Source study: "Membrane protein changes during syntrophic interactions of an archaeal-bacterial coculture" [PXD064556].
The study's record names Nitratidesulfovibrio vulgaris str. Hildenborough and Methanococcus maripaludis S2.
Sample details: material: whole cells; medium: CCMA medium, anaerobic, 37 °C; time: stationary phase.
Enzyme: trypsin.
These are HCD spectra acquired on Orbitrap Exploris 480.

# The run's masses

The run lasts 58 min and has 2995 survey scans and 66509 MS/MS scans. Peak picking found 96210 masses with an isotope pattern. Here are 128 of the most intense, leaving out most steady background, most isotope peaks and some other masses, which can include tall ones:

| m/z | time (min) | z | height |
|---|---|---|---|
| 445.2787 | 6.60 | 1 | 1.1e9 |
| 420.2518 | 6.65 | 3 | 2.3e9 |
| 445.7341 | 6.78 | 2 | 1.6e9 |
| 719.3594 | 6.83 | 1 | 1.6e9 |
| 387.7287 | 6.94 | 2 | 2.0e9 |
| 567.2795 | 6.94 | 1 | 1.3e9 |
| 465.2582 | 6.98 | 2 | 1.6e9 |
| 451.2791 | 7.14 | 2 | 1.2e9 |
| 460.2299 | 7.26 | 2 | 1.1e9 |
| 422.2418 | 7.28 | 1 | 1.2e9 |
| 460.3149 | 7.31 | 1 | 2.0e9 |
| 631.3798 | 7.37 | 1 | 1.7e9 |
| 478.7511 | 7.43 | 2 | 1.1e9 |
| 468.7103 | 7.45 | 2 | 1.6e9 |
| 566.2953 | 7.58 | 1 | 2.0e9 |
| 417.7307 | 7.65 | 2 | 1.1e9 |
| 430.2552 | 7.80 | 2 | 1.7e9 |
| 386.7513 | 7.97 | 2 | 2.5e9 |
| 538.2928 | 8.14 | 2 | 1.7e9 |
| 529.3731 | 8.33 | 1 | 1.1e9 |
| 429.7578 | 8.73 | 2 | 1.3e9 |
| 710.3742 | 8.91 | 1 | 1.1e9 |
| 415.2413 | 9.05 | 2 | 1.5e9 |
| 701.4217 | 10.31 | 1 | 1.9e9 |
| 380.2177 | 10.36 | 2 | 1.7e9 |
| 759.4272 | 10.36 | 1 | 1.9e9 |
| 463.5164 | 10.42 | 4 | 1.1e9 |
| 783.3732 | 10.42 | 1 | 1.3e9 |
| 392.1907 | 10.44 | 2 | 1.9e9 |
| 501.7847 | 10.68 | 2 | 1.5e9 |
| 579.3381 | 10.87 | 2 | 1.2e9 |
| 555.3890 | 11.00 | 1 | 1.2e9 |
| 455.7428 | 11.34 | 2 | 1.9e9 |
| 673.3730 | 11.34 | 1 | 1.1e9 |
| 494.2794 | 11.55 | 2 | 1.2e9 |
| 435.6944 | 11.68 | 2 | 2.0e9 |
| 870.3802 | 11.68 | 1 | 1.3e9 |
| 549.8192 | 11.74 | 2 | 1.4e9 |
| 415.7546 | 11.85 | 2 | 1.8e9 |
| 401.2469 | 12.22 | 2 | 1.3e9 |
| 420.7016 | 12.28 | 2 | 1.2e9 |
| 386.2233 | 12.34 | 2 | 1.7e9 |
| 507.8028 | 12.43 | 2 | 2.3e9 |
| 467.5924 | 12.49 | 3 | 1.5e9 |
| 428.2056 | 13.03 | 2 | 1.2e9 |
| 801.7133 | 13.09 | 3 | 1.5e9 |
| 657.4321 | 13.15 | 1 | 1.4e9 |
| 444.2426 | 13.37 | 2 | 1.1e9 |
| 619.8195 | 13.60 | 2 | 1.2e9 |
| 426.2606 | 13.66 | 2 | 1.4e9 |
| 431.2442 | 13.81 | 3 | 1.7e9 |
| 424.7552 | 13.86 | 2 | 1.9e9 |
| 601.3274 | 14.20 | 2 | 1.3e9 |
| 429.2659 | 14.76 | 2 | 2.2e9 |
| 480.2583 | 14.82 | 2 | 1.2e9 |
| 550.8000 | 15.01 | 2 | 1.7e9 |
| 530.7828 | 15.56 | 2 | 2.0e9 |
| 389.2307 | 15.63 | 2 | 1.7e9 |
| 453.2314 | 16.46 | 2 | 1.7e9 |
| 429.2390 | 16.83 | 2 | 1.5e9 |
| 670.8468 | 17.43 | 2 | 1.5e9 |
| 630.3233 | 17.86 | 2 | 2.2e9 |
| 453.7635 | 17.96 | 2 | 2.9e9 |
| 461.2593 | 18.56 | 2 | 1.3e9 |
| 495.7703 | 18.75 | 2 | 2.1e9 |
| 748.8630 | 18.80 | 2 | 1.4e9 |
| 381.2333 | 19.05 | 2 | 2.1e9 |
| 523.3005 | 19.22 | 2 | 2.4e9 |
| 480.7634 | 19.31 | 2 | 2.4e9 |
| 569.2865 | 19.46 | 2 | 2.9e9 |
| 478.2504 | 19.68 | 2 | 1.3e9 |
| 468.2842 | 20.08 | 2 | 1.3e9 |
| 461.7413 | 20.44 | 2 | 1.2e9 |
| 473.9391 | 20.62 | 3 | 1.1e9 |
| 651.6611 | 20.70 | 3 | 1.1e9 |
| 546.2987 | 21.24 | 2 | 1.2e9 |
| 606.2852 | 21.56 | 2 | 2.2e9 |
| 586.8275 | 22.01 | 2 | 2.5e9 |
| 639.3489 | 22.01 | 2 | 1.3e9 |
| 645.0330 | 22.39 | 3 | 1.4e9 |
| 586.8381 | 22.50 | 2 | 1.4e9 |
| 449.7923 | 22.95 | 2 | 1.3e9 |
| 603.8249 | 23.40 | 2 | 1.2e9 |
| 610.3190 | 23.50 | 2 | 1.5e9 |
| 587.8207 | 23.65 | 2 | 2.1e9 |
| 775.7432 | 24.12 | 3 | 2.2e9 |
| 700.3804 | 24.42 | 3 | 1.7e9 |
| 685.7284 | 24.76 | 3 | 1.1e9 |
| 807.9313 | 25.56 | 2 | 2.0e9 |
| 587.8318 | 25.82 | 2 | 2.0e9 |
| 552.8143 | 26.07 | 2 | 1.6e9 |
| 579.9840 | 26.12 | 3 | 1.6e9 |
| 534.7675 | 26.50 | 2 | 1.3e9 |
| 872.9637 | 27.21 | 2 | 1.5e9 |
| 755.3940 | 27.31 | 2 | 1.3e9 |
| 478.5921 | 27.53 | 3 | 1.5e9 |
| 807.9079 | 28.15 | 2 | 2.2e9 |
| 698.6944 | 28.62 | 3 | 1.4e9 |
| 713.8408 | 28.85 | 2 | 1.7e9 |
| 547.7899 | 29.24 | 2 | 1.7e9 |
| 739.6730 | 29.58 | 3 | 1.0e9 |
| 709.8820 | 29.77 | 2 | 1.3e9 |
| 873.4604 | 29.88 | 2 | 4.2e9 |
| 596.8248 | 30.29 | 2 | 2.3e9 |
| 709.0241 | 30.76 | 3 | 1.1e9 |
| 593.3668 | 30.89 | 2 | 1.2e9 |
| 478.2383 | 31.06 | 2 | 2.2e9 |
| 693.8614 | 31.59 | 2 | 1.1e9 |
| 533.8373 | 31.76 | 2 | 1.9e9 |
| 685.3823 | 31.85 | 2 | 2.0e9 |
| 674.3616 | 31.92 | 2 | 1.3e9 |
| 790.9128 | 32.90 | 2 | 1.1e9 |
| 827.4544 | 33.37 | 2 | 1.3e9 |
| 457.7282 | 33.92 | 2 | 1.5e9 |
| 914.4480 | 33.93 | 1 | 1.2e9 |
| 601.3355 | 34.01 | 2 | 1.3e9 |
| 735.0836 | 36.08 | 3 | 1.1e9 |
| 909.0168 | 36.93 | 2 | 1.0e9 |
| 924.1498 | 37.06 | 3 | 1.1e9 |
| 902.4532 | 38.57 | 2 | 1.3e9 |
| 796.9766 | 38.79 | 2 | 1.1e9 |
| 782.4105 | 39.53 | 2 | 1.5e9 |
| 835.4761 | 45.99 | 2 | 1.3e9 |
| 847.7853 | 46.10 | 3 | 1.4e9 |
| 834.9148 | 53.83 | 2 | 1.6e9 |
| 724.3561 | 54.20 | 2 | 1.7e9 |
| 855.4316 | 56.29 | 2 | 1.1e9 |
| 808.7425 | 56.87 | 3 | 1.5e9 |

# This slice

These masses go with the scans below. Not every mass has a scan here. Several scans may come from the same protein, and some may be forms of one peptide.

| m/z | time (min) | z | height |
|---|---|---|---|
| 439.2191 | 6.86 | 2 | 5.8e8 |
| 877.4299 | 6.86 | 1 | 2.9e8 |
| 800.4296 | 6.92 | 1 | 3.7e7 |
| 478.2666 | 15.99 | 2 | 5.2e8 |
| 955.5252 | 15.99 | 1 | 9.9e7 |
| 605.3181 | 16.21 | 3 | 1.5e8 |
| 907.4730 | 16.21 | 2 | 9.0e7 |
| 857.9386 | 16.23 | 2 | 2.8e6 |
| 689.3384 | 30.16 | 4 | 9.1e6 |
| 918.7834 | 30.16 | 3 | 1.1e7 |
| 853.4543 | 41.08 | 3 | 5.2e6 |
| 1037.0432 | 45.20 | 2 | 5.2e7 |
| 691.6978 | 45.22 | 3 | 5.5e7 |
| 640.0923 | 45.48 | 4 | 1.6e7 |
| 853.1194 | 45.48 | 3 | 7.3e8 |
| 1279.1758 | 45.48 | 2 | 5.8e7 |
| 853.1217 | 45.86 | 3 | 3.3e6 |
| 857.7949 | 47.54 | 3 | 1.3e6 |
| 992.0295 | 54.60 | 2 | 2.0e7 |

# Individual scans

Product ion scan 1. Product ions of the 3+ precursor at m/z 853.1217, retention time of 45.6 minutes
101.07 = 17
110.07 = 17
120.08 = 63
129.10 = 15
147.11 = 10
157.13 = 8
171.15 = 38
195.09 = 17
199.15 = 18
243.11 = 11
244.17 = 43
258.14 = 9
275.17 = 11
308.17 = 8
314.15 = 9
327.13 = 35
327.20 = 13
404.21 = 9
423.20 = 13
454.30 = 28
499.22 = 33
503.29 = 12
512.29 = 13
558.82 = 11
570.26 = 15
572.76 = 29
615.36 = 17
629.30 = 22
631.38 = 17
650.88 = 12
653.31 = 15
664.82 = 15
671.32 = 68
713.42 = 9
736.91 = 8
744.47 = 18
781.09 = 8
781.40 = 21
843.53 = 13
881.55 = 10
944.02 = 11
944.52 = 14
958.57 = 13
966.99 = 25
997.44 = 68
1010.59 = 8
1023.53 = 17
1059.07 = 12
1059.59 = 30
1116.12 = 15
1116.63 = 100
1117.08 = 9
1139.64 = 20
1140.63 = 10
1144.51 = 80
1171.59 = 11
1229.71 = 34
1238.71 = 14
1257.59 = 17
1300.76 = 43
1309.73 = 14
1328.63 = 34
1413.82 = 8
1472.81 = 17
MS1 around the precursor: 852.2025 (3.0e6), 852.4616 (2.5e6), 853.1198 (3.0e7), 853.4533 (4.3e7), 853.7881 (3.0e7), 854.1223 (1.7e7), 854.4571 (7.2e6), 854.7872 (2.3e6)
Assigned peaks:
y1: 147.11
y2: 275.17
y3: 404.21
y4: 503.29
y5: 631.38
y6: 744.47
y7: 843.53
y8: 958.57
y10: 1116.63
y10 2+: 558.82
y11: 1229.71
y11 2+: 615.36
y12: 1300.76
y12 2+: 650.88
y13: 1413.82
y17 2+: 944.02
b2: 195.09
b3: 308.17
b4: 423.20
b5: 570.26
b6: 671.32
b9: 997.44
b9 2+: 499.22
b10: 1144.51
b10 2+: 572.76
b11: 1257.59
b11 2+: 629.30
b12: 1328.63
b12 2+: 664.82
y1-H2O: 129.10
y2-NH3: 258.14
y19-H2O 2+: 1059.07
y20-NH3 2+: 1117.08
b6-H2O: 653.31
internal PND: 327.13
Imm-Q: 101.07
Imm-H: 110.07
Imm-F: 120.08
y17 2+ isotope: 944.52
Possible sequences:
#1 HGIDFTPNDFIAIGTDVLKVEQK | 99%
From: Aldehyde:ferredoxin oxidoreductase, tungsten-containing (aor, Q72CV4, Nitratidesulfovibrio vulgaris)

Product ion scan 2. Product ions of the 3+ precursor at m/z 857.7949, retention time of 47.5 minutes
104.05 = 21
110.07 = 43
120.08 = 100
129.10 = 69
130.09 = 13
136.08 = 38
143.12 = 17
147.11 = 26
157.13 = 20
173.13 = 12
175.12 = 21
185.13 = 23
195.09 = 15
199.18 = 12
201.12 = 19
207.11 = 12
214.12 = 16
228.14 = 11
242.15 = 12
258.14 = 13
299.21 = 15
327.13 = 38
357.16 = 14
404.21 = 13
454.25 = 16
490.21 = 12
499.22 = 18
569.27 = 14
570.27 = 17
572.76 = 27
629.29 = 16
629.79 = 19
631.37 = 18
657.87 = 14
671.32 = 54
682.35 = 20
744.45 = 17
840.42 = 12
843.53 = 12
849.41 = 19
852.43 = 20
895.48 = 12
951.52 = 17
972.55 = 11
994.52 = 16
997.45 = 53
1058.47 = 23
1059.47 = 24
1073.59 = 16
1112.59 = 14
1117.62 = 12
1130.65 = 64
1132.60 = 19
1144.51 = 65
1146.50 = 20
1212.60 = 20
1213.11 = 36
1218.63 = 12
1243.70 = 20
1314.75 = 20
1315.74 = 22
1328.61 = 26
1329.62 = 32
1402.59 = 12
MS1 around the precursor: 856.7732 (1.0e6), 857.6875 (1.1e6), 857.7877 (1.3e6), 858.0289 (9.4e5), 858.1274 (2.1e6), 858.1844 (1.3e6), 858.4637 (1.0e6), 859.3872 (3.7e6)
Assigned peaks: no ion series assigned
Possible sequences: unidentified

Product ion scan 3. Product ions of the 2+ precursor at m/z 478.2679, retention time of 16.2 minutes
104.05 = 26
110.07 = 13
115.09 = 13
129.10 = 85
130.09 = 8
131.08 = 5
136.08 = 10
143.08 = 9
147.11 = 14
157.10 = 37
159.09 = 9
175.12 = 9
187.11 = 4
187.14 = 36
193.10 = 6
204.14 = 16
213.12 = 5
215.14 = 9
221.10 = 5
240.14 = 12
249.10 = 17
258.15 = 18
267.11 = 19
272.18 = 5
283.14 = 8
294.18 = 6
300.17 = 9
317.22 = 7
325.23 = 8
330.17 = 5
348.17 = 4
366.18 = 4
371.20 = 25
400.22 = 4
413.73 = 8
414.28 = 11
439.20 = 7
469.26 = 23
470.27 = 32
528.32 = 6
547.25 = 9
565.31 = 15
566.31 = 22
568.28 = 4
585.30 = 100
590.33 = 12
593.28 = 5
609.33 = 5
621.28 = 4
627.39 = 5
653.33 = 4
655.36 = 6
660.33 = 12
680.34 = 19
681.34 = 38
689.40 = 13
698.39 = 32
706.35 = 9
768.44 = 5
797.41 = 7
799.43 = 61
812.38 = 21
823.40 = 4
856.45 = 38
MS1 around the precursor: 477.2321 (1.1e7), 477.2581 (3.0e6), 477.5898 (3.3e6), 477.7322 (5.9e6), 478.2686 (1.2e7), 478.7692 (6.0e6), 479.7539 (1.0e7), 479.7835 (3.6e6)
Assigned peaks:
y1: 147.11
y2: 204.14
y3: 317.22
y4: 414.28
y5: 528.32
y6: 627.39
y8: 799.43
y8 2+: 400.22
y9: 856.45
b2: 157.10
y1-NH3: 130.09
y2-NH3: 187.11
a2: 129.10
prec-H2O 2+: 469.26
Possible sequences:
#1 VGGDVNPLGK | 99%
From: Aldehyde:ferredoxin oxidoreductase, tungsten-containing (aor, Q72CV4, Nitratidesulfovibrio vulgaris)

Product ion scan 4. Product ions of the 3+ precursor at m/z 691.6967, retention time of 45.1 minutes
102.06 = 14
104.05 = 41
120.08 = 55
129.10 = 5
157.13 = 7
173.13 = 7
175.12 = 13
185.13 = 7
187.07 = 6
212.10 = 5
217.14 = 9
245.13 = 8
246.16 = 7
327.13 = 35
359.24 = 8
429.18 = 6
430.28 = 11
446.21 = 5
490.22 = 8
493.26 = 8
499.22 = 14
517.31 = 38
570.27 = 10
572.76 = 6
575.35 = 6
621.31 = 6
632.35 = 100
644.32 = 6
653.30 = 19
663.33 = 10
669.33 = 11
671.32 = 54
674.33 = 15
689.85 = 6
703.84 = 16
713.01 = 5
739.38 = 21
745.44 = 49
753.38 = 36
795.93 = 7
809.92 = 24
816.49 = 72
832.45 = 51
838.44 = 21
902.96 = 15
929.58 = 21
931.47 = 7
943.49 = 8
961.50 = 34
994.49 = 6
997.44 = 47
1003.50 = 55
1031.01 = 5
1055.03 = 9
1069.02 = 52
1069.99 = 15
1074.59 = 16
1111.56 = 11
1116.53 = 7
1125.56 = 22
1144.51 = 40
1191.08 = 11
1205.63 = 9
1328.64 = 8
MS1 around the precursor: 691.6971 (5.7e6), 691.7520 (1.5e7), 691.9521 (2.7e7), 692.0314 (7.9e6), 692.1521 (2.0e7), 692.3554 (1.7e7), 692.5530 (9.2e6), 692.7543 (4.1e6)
Against scan 1, the neutral mass is about 484.28 Da lighter. Shared peaks include scan 1's b5, b6, b9, b9 2+, b10, b10 2+ and b12. Moved by the same mass: scan 1's y11 to 745.44 (y7 here), y12 to 816.49 (y8 here).
Assigned peaks:
y5: 575.35
y7: 745.44
y8: 816.49
y9: 929.58
b4 2+: 212.10
b5: 570.27
b6: 671.32
b9: 997.44
b9 2+: 499.22
b10: 1144.51
b10 2+: 572.76
b12: 1328.64
y1-H2O: 129.10
b6-H2O: 653.30
b9-H2O 2+: 490.22
internal IA-CO: 157.13
internal IA: 185.13
internal PND: 327.13
Imm-F: 120.08
Possible sequences:
#1 HGIDFTPNDFIAIGTDVLK | 99%
From: Aldehyde:ferredoxin oxidoreductase, tungsten-containing (aor, Q72CV4, Nitratidesulfovibrio vulgaris)
Further peaks fit a co-eluting peptide: ASRPFDKERDGFVLGEGSGMLMLESLDSALAR [z=5] - y1 175.12, y2 246.16, y3 359.24, y4 430.28, y5 517.31, b6 674.33, y8 832.45, b8 931.47, y9 961.50, y10 1074.59, y11 1205.63

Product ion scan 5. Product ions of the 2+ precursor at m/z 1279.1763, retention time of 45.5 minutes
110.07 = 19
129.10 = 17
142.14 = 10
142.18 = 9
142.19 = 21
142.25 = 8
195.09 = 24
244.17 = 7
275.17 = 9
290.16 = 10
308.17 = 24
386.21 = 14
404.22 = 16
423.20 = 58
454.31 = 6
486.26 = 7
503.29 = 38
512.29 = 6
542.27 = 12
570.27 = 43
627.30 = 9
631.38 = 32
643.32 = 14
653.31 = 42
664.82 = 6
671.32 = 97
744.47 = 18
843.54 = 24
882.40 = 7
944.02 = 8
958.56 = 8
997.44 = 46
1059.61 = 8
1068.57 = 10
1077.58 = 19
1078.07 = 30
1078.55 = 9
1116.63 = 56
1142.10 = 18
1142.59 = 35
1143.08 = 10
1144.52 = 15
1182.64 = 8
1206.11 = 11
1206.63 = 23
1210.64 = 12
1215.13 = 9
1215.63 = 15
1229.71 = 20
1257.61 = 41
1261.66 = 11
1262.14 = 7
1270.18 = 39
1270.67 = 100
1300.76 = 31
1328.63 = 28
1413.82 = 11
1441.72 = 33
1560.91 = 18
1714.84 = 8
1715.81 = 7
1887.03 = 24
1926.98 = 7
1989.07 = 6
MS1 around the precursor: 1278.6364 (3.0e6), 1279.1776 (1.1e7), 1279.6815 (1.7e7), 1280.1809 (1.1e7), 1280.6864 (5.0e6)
The same neutral mass as scan 1, in a different charge state and at about the same time. The peaks in common include that scan's y5, y6, y7, y8, y10, y11, y12 and y17 2+.
Assigned peaks:
y2: 275.17
y3: 404.22
y4: 503.29
y5: 631.38
y6: 744.47
y7: 843.54
y8: 958.56
y9: 1059.61
y10: 1116.63
y11: 1229.71
y12: 1300.76
y14: 1560.91
y17: 1887.03
y17 2+: 944.02
y22 2+: 1210.64
b2: 195.09
b3: 308.17
b4: 423.20
b5: 570.27
b6: 671.32
b9: 997.44
b10: 1144.52
b11: 1257.61
b12: 1328.63
b12 2+: 664.82
b13: 1441.72
b18: 1926.98
b20 2+: 1077.58
b21 2+: 1142.10
b22 2+: 1206.11
y1-H2O: 129.10
y3-H2O: 386.21
y4-NH3: 486.26
b3-H2O: 290.16
b6-H2O: 653.31
b20-H2O 2+: 1068.57
a5: 542.27
a6: 643.32
prec-H2O 2+: 1270.18
prec-NH3 2+: 1270.67
Imm-H: 110.07
b20 2+ isotope: 1078.07
b22 2+ isotope: 1206.63
Possible sequences:
#1 HGIDFTPNDFIAIGTDVLKVEQK | 99%
From: Aldehyde:ferredoxin oxidoreductase, tungsten-containing (aor, Q72CV4, Nitratidesulfovibrio vulgaris)

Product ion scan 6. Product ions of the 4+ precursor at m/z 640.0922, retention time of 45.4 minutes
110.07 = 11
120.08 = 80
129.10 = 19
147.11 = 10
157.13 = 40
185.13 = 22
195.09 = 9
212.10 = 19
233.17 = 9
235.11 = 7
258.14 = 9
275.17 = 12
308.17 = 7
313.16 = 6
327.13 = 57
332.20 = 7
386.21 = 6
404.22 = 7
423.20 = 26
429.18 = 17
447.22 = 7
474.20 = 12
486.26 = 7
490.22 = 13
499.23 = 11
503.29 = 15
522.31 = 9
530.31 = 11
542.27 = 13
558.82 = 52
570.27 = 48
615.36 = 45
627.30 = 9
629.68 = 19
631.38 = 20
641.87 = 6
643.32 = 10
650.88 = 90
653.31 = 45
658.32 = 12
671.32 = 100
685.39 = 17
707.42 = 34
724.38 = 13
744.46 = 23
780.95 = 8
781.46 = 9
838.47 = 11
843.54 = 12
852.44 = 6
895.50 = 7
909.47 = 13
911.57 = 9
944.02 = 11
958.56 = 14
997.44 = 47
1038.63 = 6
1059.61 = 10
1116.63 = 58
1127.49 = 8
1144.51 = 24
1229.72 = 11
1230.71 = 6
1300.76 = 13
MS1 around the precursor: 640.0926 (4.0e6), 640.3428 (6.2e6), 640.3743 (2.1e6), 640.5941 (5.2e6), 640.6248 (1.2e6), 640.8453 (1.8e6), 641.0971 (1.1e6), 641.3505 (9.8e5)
Same neutral mass as scan 5, in a different charge state and at about the same time. Recurring here: that scan's y6, y7, y8, y9, y10, y11, y12 and y17 2+.
Assigned peaks:
y1: 147.11
y2: 275.17
y3: 404.22
y4: 503.29
y5: 631.38
y6: 744.46
y7: 843.54
y8: 958.56
y9: 1059.61
y9 2+: 530.31
y10: 1116.63
y10 2+: 558.82
y11: 1229.72
y11 2+: 615.36
y12: 1300.76
y12 2+: 650.88
y13 2+: 707.42
y14 2+: 780.95
y15 2+: 838.47
y16 2+: 895.50
y17 2+: 944.02
y17 3+: 629.68
b2: 195.09
b3: 308.17
b4: 423.20
b4 2+: 212.10
b5: 570.27
b6: 671.32
b9: 997.44
b9 2+: 499.23
b10: 1144.51
y1-H2O: 129.10
y2-NH3: 258.14
y3-H2O: 386.21
y4-NH3: 486.26
y12-H2O 2+: 641.87
b6-H2O: 653.31
b9-H2O 2+: 490.22
b10-NH3: 1127.49
a5: 542.27
a6: 643.32
internal IA-CO: 157.13
internal IA: 185.13
internal PND: 327.13
internal FIA: 332.20
internal PNDF: 474.20
internal PNDFIA: 658.32
Imm-H: 110.07
Imm-F: 120.08
y14 2+ isotope: 781.46
Possible sequences:
#1 HGIDFTPNDFIAIGTDVLKVEQK | 99%
From: Aldehyde:ferredoxin oxidoreductase, tungsten-containing (aor, Q72CV4, Nitratidesulfovibrio vulgaris)

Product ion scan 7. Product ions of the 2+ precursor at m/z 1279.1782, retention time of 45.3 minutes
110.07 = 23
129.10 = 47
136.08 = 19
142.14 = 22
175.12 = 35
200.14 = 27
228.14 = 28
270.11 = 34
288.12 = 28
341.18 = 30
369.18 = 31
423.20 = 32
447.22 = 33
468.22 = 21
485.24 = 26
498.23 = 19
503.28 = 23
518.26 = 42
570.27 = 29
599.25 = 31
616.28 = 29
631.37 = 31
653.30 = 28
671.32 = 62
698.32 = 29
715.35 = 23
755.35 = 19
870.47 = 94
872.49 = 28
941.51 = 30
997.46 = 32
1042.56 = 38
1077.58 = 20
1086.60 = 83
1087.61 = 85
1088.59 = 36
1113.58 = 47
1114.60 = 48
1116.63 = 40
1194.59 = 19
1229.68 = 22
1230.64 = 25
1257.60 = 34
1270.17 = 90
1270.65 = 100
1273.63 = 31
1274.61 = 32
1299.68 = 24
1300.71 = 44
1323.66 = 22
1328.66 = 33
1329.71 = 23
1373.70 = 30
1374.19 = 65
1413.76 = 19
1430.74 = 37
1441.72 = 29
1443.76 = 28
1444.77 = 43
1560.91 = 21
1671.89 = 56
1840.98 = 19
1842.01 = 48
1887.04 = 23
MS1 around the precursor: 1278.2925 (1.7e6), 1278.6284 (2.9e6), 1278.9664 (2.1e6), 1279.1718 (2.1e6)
Same neutral mass as scan 1, at another charge and at about the same time. Recurring here: that scan's b5, b6, b9, b11, b12, y4, y5 and y10.
Assigned peaks:
y4: 503.28
y5: 631.37
y10: 1116.63
y14: 1560.91
y17: 1887.04
b4: 423.20
b5: 570.27
b6: 671.32
b9: 997.46
b11: 1257.60
b12: 1328.66
b13: 1441.72
b20 2+: 1077.58
y1-H2O: 129.10
b6-H2O: 653.30
prec-H2O 2+: 1270.17
prec-NH3 2+: 1270.65
internal DFIA: 447.22
Imm-H: 110.07
Possible sequences:
#1 HGIDFTPNDFIAIGTDVLKVEQK | 90%
From: Aldehyde:ferredoxin oxidoreductase, tungsten-containing (aor, Q72CV4, Nitratidesulfovibrio vulgaris)

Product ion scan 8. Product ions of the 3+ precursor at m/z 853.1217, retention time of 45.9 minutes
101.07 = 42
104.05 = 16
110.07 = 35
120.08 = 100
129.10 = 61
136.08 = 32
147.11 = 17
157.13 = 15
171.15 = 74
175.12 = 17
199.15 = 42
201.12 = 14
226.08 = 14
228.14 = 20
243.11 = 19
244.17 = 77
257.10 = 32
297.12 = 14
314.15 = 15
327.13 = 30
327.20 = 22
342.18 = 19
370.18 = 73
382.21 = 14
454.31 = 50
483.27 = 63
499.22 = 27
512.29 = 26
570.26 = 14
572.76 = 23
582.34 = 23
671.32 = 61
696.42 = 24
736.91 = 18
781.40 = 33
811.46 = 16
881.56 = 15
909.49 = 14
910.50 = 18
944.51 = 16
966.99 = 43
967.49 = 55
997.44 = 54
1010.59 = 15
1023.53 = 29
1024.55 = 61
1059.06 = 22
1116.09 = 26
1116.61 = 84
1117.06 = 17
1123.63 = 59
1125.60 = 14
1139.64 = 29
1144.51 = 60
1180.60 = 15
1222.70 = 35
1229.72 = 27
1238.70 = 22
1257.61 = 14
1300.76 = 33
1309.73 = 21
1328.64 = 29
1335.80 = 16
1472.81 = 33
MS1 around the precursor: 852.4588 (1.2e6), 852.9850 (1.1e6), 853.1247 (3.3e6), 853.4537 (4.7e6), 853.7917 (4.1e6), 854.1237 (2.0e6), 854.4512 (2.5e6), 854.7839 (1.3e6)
The same precursor as scan 1 and at about the same time. Shared peaks include that scan's b9 2+, b10, b10 2+, b11, b12, y1, y11 and y12.
Assigned peaks:
y1: 147.11
y11: 1229.72
y12: 1300.76
y20 2+: 1125.60
b6: 671.32
b9: 997.44
b9 2+: 499.22
b10: 1144.51
b10 2+: 572.76
b11: 1257.61
b12: 1328.64
y1-H2O: 129.10
internal PND: 327.13
Imm-Q: 101.07
Imm-H: 110.07
Imm-F: 120.08
Possible sequences:
#1 HGIDFTPNDFIAIGTDVLKVEQK | 90%
From: Aldehyde:ferredoxin oxidoreductase, tungsten-containing (aor, Q72CV4, Nitratidesulfovibrio vulgaris)
Further peaks fit a co-eluting peptide: VVQNAIDDM[+15.9949]VFAVEEGKEIPLPK [z=3] - b2 199.15, y2 244.17, b3 327.20, y4 454.31, b5 512.29, y9 1010.59, y10 1139.64, y11 1238.70

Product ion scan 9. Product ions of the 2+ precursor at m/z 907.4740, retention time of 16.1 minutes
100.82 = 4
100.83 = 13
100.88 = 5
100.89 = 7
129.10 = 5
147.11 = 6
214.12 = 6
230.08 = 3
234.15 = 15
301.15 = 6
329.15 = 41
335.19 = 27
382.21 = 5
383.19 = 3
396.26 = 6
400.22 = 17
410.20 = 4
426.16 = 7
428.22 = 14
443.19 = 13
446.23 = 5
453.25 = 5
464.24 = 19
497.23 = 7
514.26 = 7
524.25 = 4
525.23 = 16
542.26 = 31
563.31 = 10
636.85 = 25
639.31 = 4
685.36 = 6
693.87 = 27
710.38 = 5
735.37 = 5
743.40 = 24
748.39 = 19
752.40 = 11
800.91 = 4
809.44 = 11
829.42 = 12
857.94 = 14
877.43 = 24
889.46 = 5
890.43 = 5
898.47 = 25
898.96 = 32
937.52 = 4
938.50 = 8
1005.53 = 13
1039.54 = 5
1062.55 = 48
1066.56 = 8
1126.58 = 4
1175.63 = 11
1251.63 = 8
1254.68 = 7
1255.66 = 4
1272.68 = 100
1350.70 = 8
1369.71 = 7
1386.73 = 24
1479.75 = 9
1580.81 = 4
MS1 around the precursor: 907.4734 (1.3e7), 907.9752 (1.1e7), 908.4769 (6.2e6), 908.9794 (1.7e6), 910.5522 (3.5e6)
Relative to scan 3, the neutral mass is about 858.41 Da heavier. Shared peaks include that scan's y1. Moved by the same mass, divided by the ion's charge: scan 3's y2 to 1062.55 (y10 here), y3 to 1175.63 (y11 here), y4 to 1272.68 (y12 here), y5 to 1386.73 (y13 here), y8 2+ to 829.42 (y16 2+ here).
Assigned peaks:
y1: 147.11
y2: 234.15
y3: 335.19
y4: 464.24
y5: 563.31
y7: 748.39
y8: 877.43
y9: 1005.53
y10: 1062.55
y11: 1175.63
y12: 1272.68
y12 2+: 636.85
y13: 1386.73
y13 2+: 693.87
y14 2+: 743.40
y15 2+: 800.91
y16 2+: 829.42
y17 2+: 857.94
b3: 214.12
b4: 329.15
b5: 428.22
b6: 542.26
b7: 639.31
b8: 752.40
b10: 937.52
b11: 1066.56
b13: 1251.63
b14: 1350.70
b15: 1479.75
b16: 1580.81
y4-H2O: 446.23
y12-H2O: 1254.68
y12-NH3: 1255.66
y13-NH3 2+: 685.36
b5-H2O: 410.20
b6-H2O: 524.25
b6-NH3: 525.23
b8-NH3: 735.37
a2: 129.10
a4: 301.15
a5: 400.22
a6: 514.26
prec-H2O 2+: 898.47
prec-NH3 2+: 898.96
internal GGD: 230.08
internal NPLG: 382.21
internal PLGK: 396.26
Possible sequences:
#1 VGGDVNPLGKEGQVETSK | 99%
From: Aldehyde:ferredoxin oxidoreductase, tungsten-containing (aor, Q72CV4, Nitratidesulfovibrio vulgaris)

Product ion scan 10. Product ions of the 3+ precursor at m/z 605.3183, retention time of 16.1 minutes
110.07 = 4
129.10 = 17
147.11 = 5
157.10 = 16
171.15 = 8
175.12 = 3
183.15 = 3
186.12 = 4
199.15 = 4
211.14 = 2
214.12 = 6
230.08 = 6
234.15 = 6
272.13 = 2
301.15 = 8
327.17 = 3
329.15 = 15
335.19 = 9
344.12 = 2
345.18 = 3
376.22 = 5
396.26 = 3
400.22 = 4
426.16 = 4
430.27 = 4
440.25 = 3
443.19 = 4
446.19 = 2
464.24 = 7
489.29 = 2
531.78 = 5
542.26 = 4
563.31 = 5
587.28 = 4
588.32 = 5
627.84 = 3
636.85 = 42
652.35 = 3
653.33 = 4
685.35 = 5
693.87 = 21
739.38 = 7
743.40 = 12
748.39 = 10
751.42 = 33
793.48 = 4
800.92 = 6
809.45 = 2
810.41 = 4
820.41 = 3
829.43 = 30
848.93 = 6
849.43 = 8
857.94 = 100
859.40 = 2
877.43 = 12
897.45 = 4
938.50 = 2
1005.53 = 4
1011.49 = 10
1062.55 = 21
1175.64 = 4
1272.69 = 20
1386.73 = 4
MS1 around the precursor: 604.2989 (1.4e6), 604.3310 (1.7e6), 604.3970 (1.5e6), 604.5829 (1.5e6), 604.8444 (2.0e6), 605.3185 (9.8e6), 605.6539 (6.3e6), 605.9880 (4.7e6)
The same neutral mass as scan 9, at another charge and at about the same time. The peaks in common include scan 9's y12, y12 2+, y13, y13 2+, y14 2+, y15 2+, y16 2+ and y17 2+.
Assigned peaks:
y1: 147.11
y2: 234.15
y3: 335.19
y4: 464.24
y5: 563.31
y7: 748.39
y8: 877.43
y9: 1005.53
y10: 1062.55
y10 2+: 531.78
y11: 1175.64
y11 2+: 588.32
y12: 1272.69
y12 2+: 636.85
y13: 1386.73
y13 2+: 693.87
y14 2+: 743.40
y15 2+: 800.92
y16 2+: 829.43
y17 2+: 857.94
b2: 157.10
b3: 214.12
b4: 329.15
b6: 542.26
y12-H2O 2+: 627.84
y13-NH3 2+: 685.35
y16-H2O 2+: 820.41
y17-H2O 2+: 848.93
y17-NH3 2+: 849.43
a2: 129.10
a3: 186.12
a4: 301.15
internal PL-CO: 183.15
internal PL: 211.14
internal GGD: 230.08
internal GDV: 272.13
internal PLGK: 396.26
Possible sequences:
#1 VGGDVNPLGKEGQVETSK | 99%
From: Aldehyde:ferredoxin oxidoreductase, tungsten-containing (aor, Q72CV4, Nitratidesulfovibrio vulgaris)

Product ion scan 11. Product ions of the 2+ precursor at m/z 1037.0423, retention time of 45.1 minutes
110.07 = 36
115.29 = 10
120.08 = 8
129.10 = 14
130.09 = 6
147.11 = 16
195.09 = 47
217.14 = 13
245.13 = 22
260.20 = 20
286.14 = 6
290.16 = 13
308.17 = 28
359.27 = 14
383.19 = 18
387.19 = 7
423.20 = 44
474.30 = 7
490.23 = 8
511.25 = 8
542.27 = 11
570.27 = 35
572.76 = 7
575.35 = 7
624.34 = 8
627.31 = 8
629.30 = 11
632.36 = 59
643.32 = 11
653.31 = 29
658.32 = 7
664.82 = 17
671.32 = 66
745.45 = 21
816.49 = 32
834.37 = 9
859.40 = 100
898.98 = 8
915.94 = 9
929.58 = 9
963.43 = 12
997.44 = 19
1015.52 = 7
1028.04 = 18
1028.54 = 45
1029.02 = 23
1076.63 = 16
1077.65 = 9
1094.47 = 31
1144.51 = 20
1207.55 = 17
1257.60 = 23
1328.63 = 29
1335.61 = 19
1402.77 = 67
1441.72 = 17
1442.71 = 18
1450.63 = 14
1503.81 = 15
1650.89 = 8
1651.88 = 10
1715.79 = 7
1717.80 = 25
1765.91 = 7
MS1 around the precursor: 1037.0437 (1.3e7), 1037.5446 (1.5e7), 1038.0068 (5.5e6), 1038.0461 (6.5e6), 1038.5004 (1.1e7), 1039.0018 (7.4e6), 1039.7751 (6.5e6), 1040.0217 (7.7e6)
The same neutral mass as scan 4, at another charge and at about the same time. The peaks in common include scan 4's b6, b9, b10, b10 2+, b12, y5, y7 and y8.
Assigned peaks:
y1: 147.11
y2: 260.20
y3: 359.27
y4: 474.30
y5: 575.35
y6: 632.36
y7: 745.45
y8: 816.49
y10: 1076.63
y13: 1402.77
y14: 1503.81
y15: 1650.89
y16: 1765.91
b2: 195.09
b3: 308.17
b4: 423.20
b5: 570.27
b6: 671.32
b9: 997.44
b10: 1144.51
b10 2+: 572.76
b11: 1257.60
b11 2+: 629.30
b12: 1328.63
b12 2+: 664.82
b13: 1441.72
y1-H2O: 129.10
y1-NH3: 130.09
b3-H2O: 290.16
b6-H2O: 653.31
a5: 542.27
a6: 643.32
prec-H2O 2+: 1028.04
prec-NH3 2+: 1028.54
internal GID: 286.14
internal IGTD: 387.19
Imm-H: 110.07
Imm-F: 120.08
b13 isotope: 1442.71
Possible sequences:
#1 HGIDFTPNDFIAIGTDVLK | 99%
From: Aldehyde:ferredoxin oxidoreductase, tungsten-containing (aor, Q72CV4, Nitratidesulfovibrio vulgaris)

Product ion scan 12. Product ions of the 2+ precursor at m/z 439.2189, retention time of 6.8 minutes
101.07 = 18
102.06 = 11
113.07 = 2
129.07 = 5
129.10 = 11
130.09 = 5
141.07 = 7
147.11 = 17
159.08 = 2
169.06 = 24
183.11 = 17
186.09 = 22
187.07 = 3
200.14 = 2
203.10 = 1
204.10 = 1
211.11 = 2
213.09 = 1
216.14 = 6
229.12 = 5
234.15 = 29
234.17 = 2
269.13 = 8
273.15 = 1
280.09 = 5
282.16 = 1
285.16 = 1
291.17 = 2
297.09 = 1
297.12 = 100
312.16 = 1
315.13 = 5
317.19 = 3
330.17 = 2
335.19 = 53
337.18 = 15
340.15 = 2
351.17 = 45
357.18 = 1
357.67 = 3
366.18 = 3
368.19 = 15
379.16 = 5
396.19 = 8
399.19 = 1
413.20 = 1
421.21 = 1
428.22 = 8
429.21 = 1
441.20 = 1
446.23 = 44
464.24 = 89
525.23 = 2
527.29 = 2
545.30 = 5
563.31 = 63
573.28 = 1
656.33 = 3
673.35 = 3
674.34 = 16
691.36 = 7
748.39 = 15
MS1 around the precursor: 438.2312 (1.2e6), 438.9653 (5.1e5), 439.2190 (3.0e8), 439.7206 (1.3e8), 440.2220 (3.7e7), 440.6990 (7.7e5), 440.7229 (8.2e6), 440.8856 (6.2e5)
Relative to scan 10, this peptide measures about 936.51 Da lighter. Recurring here: scan 10's y1, y2, y3, y4, y5 and y7.
Assigned peaks:
y1: 147.11
y2: 234.15
y3: 335.19
y4: 464.24
y5: 563.31
y5 2+: 282.16
y6: 691.36
y7: 748.39
b2: 187.07
b3: 315.13
y1-H2O: 129.10
y1-NH3: 130.09
y2-H2O: 216.14
y3-H2O: 317.19
y4-H2O: 446.23
y5-H2O: 545.30
y5-H2O 2+: 273.15
y6-H2O: 673.35
y6-NH3: 674.34
y6-H2O 2+: 337.18
y7-NH3 2+: 366.18
b2-H2O: 169.06
b3-H2O: 297.12
b4-H2O: 396.19
b5-H2O: 525.23
a1: 102.06
a2: 159.08
internal GQ: 186.09
internal VE-H2O: 211.11
internal VE: 229.12
internal GQV: 285.16
internal VET-H2O: 312.16
internal VET: 330.17
internal QVE: 357.18
Imm-Q: 101.07
Possible sequences:
#1 EGQVETSK | 99%
From: Aldehyde:ferredoxin oxidoreductase, tungsten-containing (aor, Q72CV4, Nitratidesulfovibrio vulgaris)

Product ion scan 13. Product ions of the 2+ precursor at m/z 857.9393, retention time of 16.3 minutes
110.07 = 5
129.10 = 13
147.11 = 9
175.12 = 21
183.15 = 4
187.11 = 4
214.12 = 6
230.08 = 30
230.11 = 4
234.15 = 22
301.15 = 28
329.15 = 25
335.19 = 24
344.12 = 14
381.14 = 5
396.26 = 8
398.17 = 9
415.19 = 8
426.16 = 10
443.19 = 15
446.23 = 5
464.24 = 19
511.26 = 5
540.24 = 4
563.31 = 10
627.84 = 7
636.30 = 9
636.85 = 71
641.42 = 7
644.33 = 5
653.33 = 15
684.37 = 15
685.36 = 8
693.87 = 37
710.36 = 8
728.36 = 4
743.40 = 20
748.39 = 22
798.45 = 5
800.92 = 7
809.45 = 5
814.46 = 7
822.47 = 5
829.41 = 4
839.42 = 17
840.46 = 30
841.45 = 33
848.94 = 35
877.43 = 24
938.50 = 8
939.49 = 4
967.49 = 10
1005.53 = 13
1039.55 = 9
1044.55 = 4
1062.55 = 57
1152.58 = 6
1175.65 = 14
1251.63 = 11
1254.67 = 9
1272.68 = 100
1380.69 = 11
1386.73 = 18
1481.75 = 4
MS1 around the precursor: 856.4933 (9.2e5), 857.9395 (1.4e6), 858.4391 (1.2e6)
Relative to scan 10, the neutral mass is about 99.07 Da lighter. The two peak together, so the shorter may have broken off the longer in the ion source. Recurring here: that scan's y9, y10, y12, y12 2+, y13, y13 2+, y14 2+ and y15 2+. Shifted by that mass: scan 10's b4 to 230.08 (b3 here), b6 to 443.19 (b5 here).
Assigned peaks:
y1: 147.11
y2: 234.15
y3: 335.19
y4: 464.24
y5: 563.31
y7: 748.39
y8: 877.43
y9: 1005.53
y10: 1062.55
y12: 1272.68
y12 2+: 636.85
y13: 1386.73
y13 2+: 693.87
y14 2+: 743.40
y15 2+: 800.92
b3: 230.08
b4: 329.15
b5: 443.19
b6: 540.24
b7: 653.33
b10: 967.49
b12: 1152.58
b13: 1251.63
b14: 1380.69
b15: 1481.75
y1-H2O: 129.10
y4-H2O: 446.23
y10-H2O: 1044.55
y12-H2O: 1254.67
y12-H2O 2+: 627.84
y13-NH3 2+: 685.36
b5-NH3: 426.16
b7-NH3: 636.30
a4: 301.15
a5: 415.19
a10: 939.49
prec-H2O 2+: 848.94
internal VN: 214.12
internal PLGK: 396.26
Possible sequences:
#1 GGDVNPLGKEGQVETSK | 99%
From: Aldehyde:ferredoxin oxidoreductase, tungsten-containing (aor, Q72CV4, Nitratidesulfovibrio vulgaris)

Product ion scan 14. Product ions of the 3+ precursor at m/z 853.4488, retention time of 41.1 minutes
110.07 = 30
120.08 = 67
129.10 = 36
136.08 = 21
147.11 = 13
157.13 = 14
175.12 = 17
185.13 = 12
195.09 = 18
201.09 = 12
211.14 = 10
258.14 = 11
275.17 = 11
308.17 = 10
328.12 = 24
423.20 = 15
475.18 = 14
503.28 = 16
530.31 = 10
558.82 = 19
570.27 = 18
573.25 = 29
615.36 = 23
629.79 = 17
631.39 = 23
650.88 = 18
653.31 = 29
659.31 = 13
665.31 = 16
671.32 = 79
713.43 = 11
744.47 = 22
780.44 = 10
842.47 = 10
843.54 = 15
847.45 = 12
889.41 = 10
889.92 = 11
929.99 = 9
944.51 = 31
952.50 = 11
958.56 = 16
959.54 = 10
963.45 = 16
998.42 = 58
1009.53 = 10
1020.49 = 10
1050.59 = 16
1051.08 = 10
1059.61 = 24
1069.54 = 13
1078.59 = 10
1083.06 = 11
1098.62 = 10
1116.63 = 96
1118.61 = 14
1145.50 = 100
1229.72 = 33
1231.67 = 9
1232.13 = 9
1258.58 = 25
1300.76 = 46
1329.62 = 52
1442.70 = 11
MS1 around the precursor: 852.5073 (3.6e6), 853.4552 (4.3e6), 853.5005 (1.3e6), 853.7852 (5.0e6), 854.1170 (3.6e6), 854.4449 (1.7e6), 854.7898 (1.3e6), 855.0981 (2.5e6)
Relative to scan 1, the neutral mass is about 0.98 Da heavier. Recurring here: that scan's y7, y8, y10, y10 2+, y11, y11 2+, y12 and y12 2+. Shifted by that mass, divided by the ion's charge: that scan's b9 to 998.42, b10 to 1145.50, b10 2+ to 573.25, b11 to 1258.58, b11 2+ to 629.79.
Assigned peaks:
y1: 147.11
y2: 275.17
y4: 503.28
y5: 631.39
y6: 744.47
y7: 843.54
y8: 958.56
y9: 1059.61
y9 2+: 530.31
y10: 1116.63
y10 2+: 558.82
y11: 1229.72
y11 2+: 615.36
y12: 1300.76
y12 2+: 650.88
y17 2+: 944.51
b2: 195.09
b3: 308.17
b4: 423.20
b5: 570.27
b6: 671.32
b9: 998.42
b10: 1145.50
b10 2+: 573.25
b11: 1258.58
b11 2+: 629.79
b12: 1329.62
b12 2+: 665.31
b13: 1442.70
y1-H2O: 129.10
y2-NH3: 258.14
y10-H2O: 1098.62
b6-H2O: 653.31
b20-NH3 2+: 1069.54
prec-H2O 3+: 847.45
internal IA-CO: 157.13
internal IA: 185.13
internal PN[+0.9840]D: 328.12
internal PN[+0.9840]DF: 475.18
internal PN[+0.9840]DFIA: 659.31
Imm-H: 110.07
Imm-F: 120.08
Possible sequences:
#1 HGIDFTPN[+0.9840]DFIAIGTDVLKVEQK | 90%
From: Aldehyde:ferredoxin oxidoreductase, tungsten-containing (aor, Q72CV4, Nitratidesulfovibrio vulgaris)

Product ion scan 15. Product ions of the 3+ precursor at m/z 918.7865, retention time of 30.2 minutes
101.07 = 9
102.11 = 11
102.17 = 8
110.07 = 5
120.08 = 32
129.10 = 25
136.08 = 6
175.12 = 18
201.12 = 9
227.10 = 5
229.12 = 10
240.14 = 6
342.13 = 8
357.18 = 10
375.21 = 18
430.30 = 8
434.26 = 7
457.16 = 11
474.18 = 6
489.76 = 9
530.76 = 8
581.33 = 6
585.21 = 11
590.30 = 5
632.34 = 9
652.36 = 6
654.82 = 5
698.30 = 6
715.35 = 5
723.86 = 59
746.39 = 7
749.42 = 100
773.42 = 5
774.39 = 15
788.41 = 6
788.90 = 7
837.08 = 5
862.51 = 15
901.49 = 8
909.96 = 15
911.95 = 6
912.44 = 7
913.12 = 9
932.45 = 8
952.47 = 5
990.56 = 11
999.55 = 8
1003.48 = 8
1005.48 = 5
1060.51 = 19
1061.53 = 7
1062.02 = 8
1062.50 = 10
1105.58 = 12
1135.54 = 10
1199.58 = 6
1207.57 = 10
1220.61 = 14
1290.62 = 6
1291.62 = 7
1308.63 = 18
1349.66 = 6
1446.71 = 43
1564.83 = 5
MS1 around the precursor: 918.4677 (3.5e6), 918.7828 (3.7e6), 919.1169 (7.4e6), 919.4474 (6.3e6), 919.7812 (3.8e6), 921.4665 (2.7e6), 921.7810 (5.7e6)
Assigned peaks:
y1: 175.12
y3: 434.26
y4: 581.33
y5: 652.36
y6: 749.42
y6 2+: 375.21
y7: 862.51
y8: 990.56
y9: 1105.58
y10: 1220.61
y11: 1349.66
y12: 1446.71
y12 2+: 723.86
y13 2+: 774.39
y16 2+: 911.95
y19 2+: 1062.02
y20 2+: 1135.54
y21 2+: 1199.58
b2: 229.12
b3: 357.18
b5: 632.34
b6: 746.39
b8: 932.45
b9: 1003.48
b10: 1060.51
b10 2+: 530.76
b11: 1207.57
b12: 1308.63
b12 2+: 654.82
b23 2+: 1290.62
y12-NH3 2+: 715.35
b12-NH3: 1291.62
a2: 201.12
prec-NH3 3+: 913.12
internal PE: 227.10
internal PED: 342.13
internal PEDD: 457.16
internal PEDDQ: 585.21
internal PEDDQL: 698.30
Imm-Q: 101.07
Imm-F: 120.08
Possible sequences:
#1 VEQKFNADAGFTPEDDQLPAFMKR | 99%
From: Aldehyde:ferredoxin oxidoreductase, tungsten-containing (aor, Q72CV4, Nitratidesulfovibrio vulgaris)

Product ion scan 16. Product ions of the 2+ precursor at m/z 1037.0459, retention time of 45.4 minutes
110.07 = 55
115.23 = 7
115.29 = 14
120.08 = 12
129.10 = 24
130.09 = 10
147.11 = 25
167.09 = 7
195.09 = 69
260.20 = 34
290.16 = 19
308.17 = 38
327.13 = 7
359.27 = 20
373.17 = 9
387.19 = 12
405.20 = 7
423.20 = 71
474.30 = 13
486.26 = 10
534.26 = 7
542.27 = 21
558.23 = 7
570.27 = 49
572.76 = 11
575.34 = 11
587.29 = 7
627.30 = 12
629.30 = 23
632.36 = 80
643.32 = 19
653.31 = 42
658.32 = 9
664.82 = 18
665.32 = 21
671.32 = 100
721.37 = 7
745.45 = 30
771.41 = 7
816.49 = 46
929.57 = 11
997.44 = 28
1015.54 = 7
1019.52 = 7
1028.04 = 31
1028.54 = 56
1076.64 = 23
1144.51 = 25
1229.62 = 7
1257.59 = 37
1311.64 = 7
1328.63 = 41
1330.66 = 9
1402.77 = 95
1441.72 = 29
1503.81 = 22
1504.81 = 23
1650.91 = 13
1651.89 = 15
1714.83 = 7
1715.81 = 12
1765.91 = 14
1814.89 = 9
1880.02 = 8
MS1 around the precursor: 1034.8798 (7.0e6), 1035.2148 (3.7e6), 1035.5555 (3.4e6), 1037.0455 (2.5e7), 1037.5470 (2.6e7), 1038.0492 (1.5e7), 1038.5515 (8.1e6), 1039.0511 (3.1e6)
Same precursor as scan 11 and at about the same time. Recurring here: scan 11's y5, y6, y7, y8, y10, y13, y14 and y16.
Assigned peaks:
y1: 147.11
y2: 260.20
y3: 359.27
y4: 474.30
y5: 575.34
y6: 632.36
y7: 745.45
y8: 816.49
y9: 929.57
y10: 1076.64
y13: 1402.77
y14: 1503.81
y16: 1765.91
b2: 195.09
b3: 308.17
b4: 423.20
b5: 570.27
b6: 671.32
b9: 997.44
b10: 1144.51
b10 2+: 572.76
b11: 1257.59
b11 2+: 629.30
b12: 1328.63
b12 2+: 664.82
b13: 1441.72
b13 2+: 721.37
y1-H2O: 129.10
y1-NH3: 130.09
b3-H2O: 290.16
b6-H2O: 653.31
a2: 167.09
a5: 542.27
a6: 643.32
prec-H2O 2+: 1028.04
prec-NH3 2+: 1028.54
internal PND: 327.13
internal GTDV: 373.17
internal IGTD: 387.19
internal PNDFI: 587.29
internal PNDFIA: 658.32
Imm-H: 110.07
Imm-F: 120.08
b12 2+ isotope: 665.32
y14 isotope: 1504.81
Possible sequences:
#1 HGIDFTPNDFIAIGTDVLK | 99%
From: Aldehyde:ferredoxin oxidoreductase, tungsten-containing (aor, Q72CV4, Nitratidesulfovibrio vulgaris)

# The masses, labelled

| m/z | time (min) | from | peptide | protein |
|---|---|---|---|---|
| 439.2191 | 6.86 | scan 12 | EGQVETSK | aor |
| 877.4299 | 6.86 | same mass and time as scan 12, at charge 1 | EGQVETSK | aor |
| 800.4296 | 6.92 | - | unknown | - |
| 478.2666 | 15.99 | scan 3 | VGGDVNPLGK | aor |
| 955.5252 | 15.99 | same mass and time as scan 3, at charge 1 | VGGDVNPLGK | aor |
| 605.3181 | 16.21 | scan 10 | VGGDVNPLGKEGQVETSK | aor |
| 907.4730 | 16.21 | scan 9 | VGGDVNPLGKEGQVETSK | aor |
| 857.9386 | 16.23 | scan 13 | GGDVNPLGKEGQVETSK | aor |
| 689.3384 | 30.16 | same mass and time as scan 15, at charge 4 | VEQKFNADAGFTPEDDQLPAFMKR | aor |
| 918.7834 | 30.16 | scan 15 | VEQKFNADAGFTPEDDQLPAFMKR | aor |
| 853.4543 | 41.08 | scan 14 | HGIDFTPN[+0.9840]DFIAIGTDVLKVEQK | aor |
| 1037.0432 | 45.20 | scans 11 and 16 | HGIDFTPNDFIAIGTDVLK | aor |
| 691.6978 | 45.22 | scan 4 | HGIDFTPNDFIAIGTDVLK | aor |
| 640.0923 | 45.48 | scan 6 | HGIDFTPNDFIAIGTDVLKVEQK | aor |
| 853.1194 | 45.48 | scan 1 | HGIDFTPNDFIAIGTDVLKVEQK | aor |
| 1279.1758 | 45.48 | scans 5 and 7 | HGIDFTPNDFIAIGTDVLKVEQK | aor |
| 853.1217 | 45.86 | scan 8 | HGIDFTPNDFIAIGTDVLKVEQK | aor |
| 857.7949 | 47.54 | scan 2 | unknown | - |
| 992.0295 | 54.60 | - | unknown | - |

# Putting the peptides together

- Scans 1, 3, 4, 5, 6, 7, 8, 9, 10, 11, 12, 13, 14, 15 and 16: 7 peptides of Aldehyde:ferredoxin oxidoreductase, tungsten-containing (aor, Q72CV4, Nitratidesulfovibrio vulgaris). These scans cover residues 455-472 and 512-554 of its 576 residues.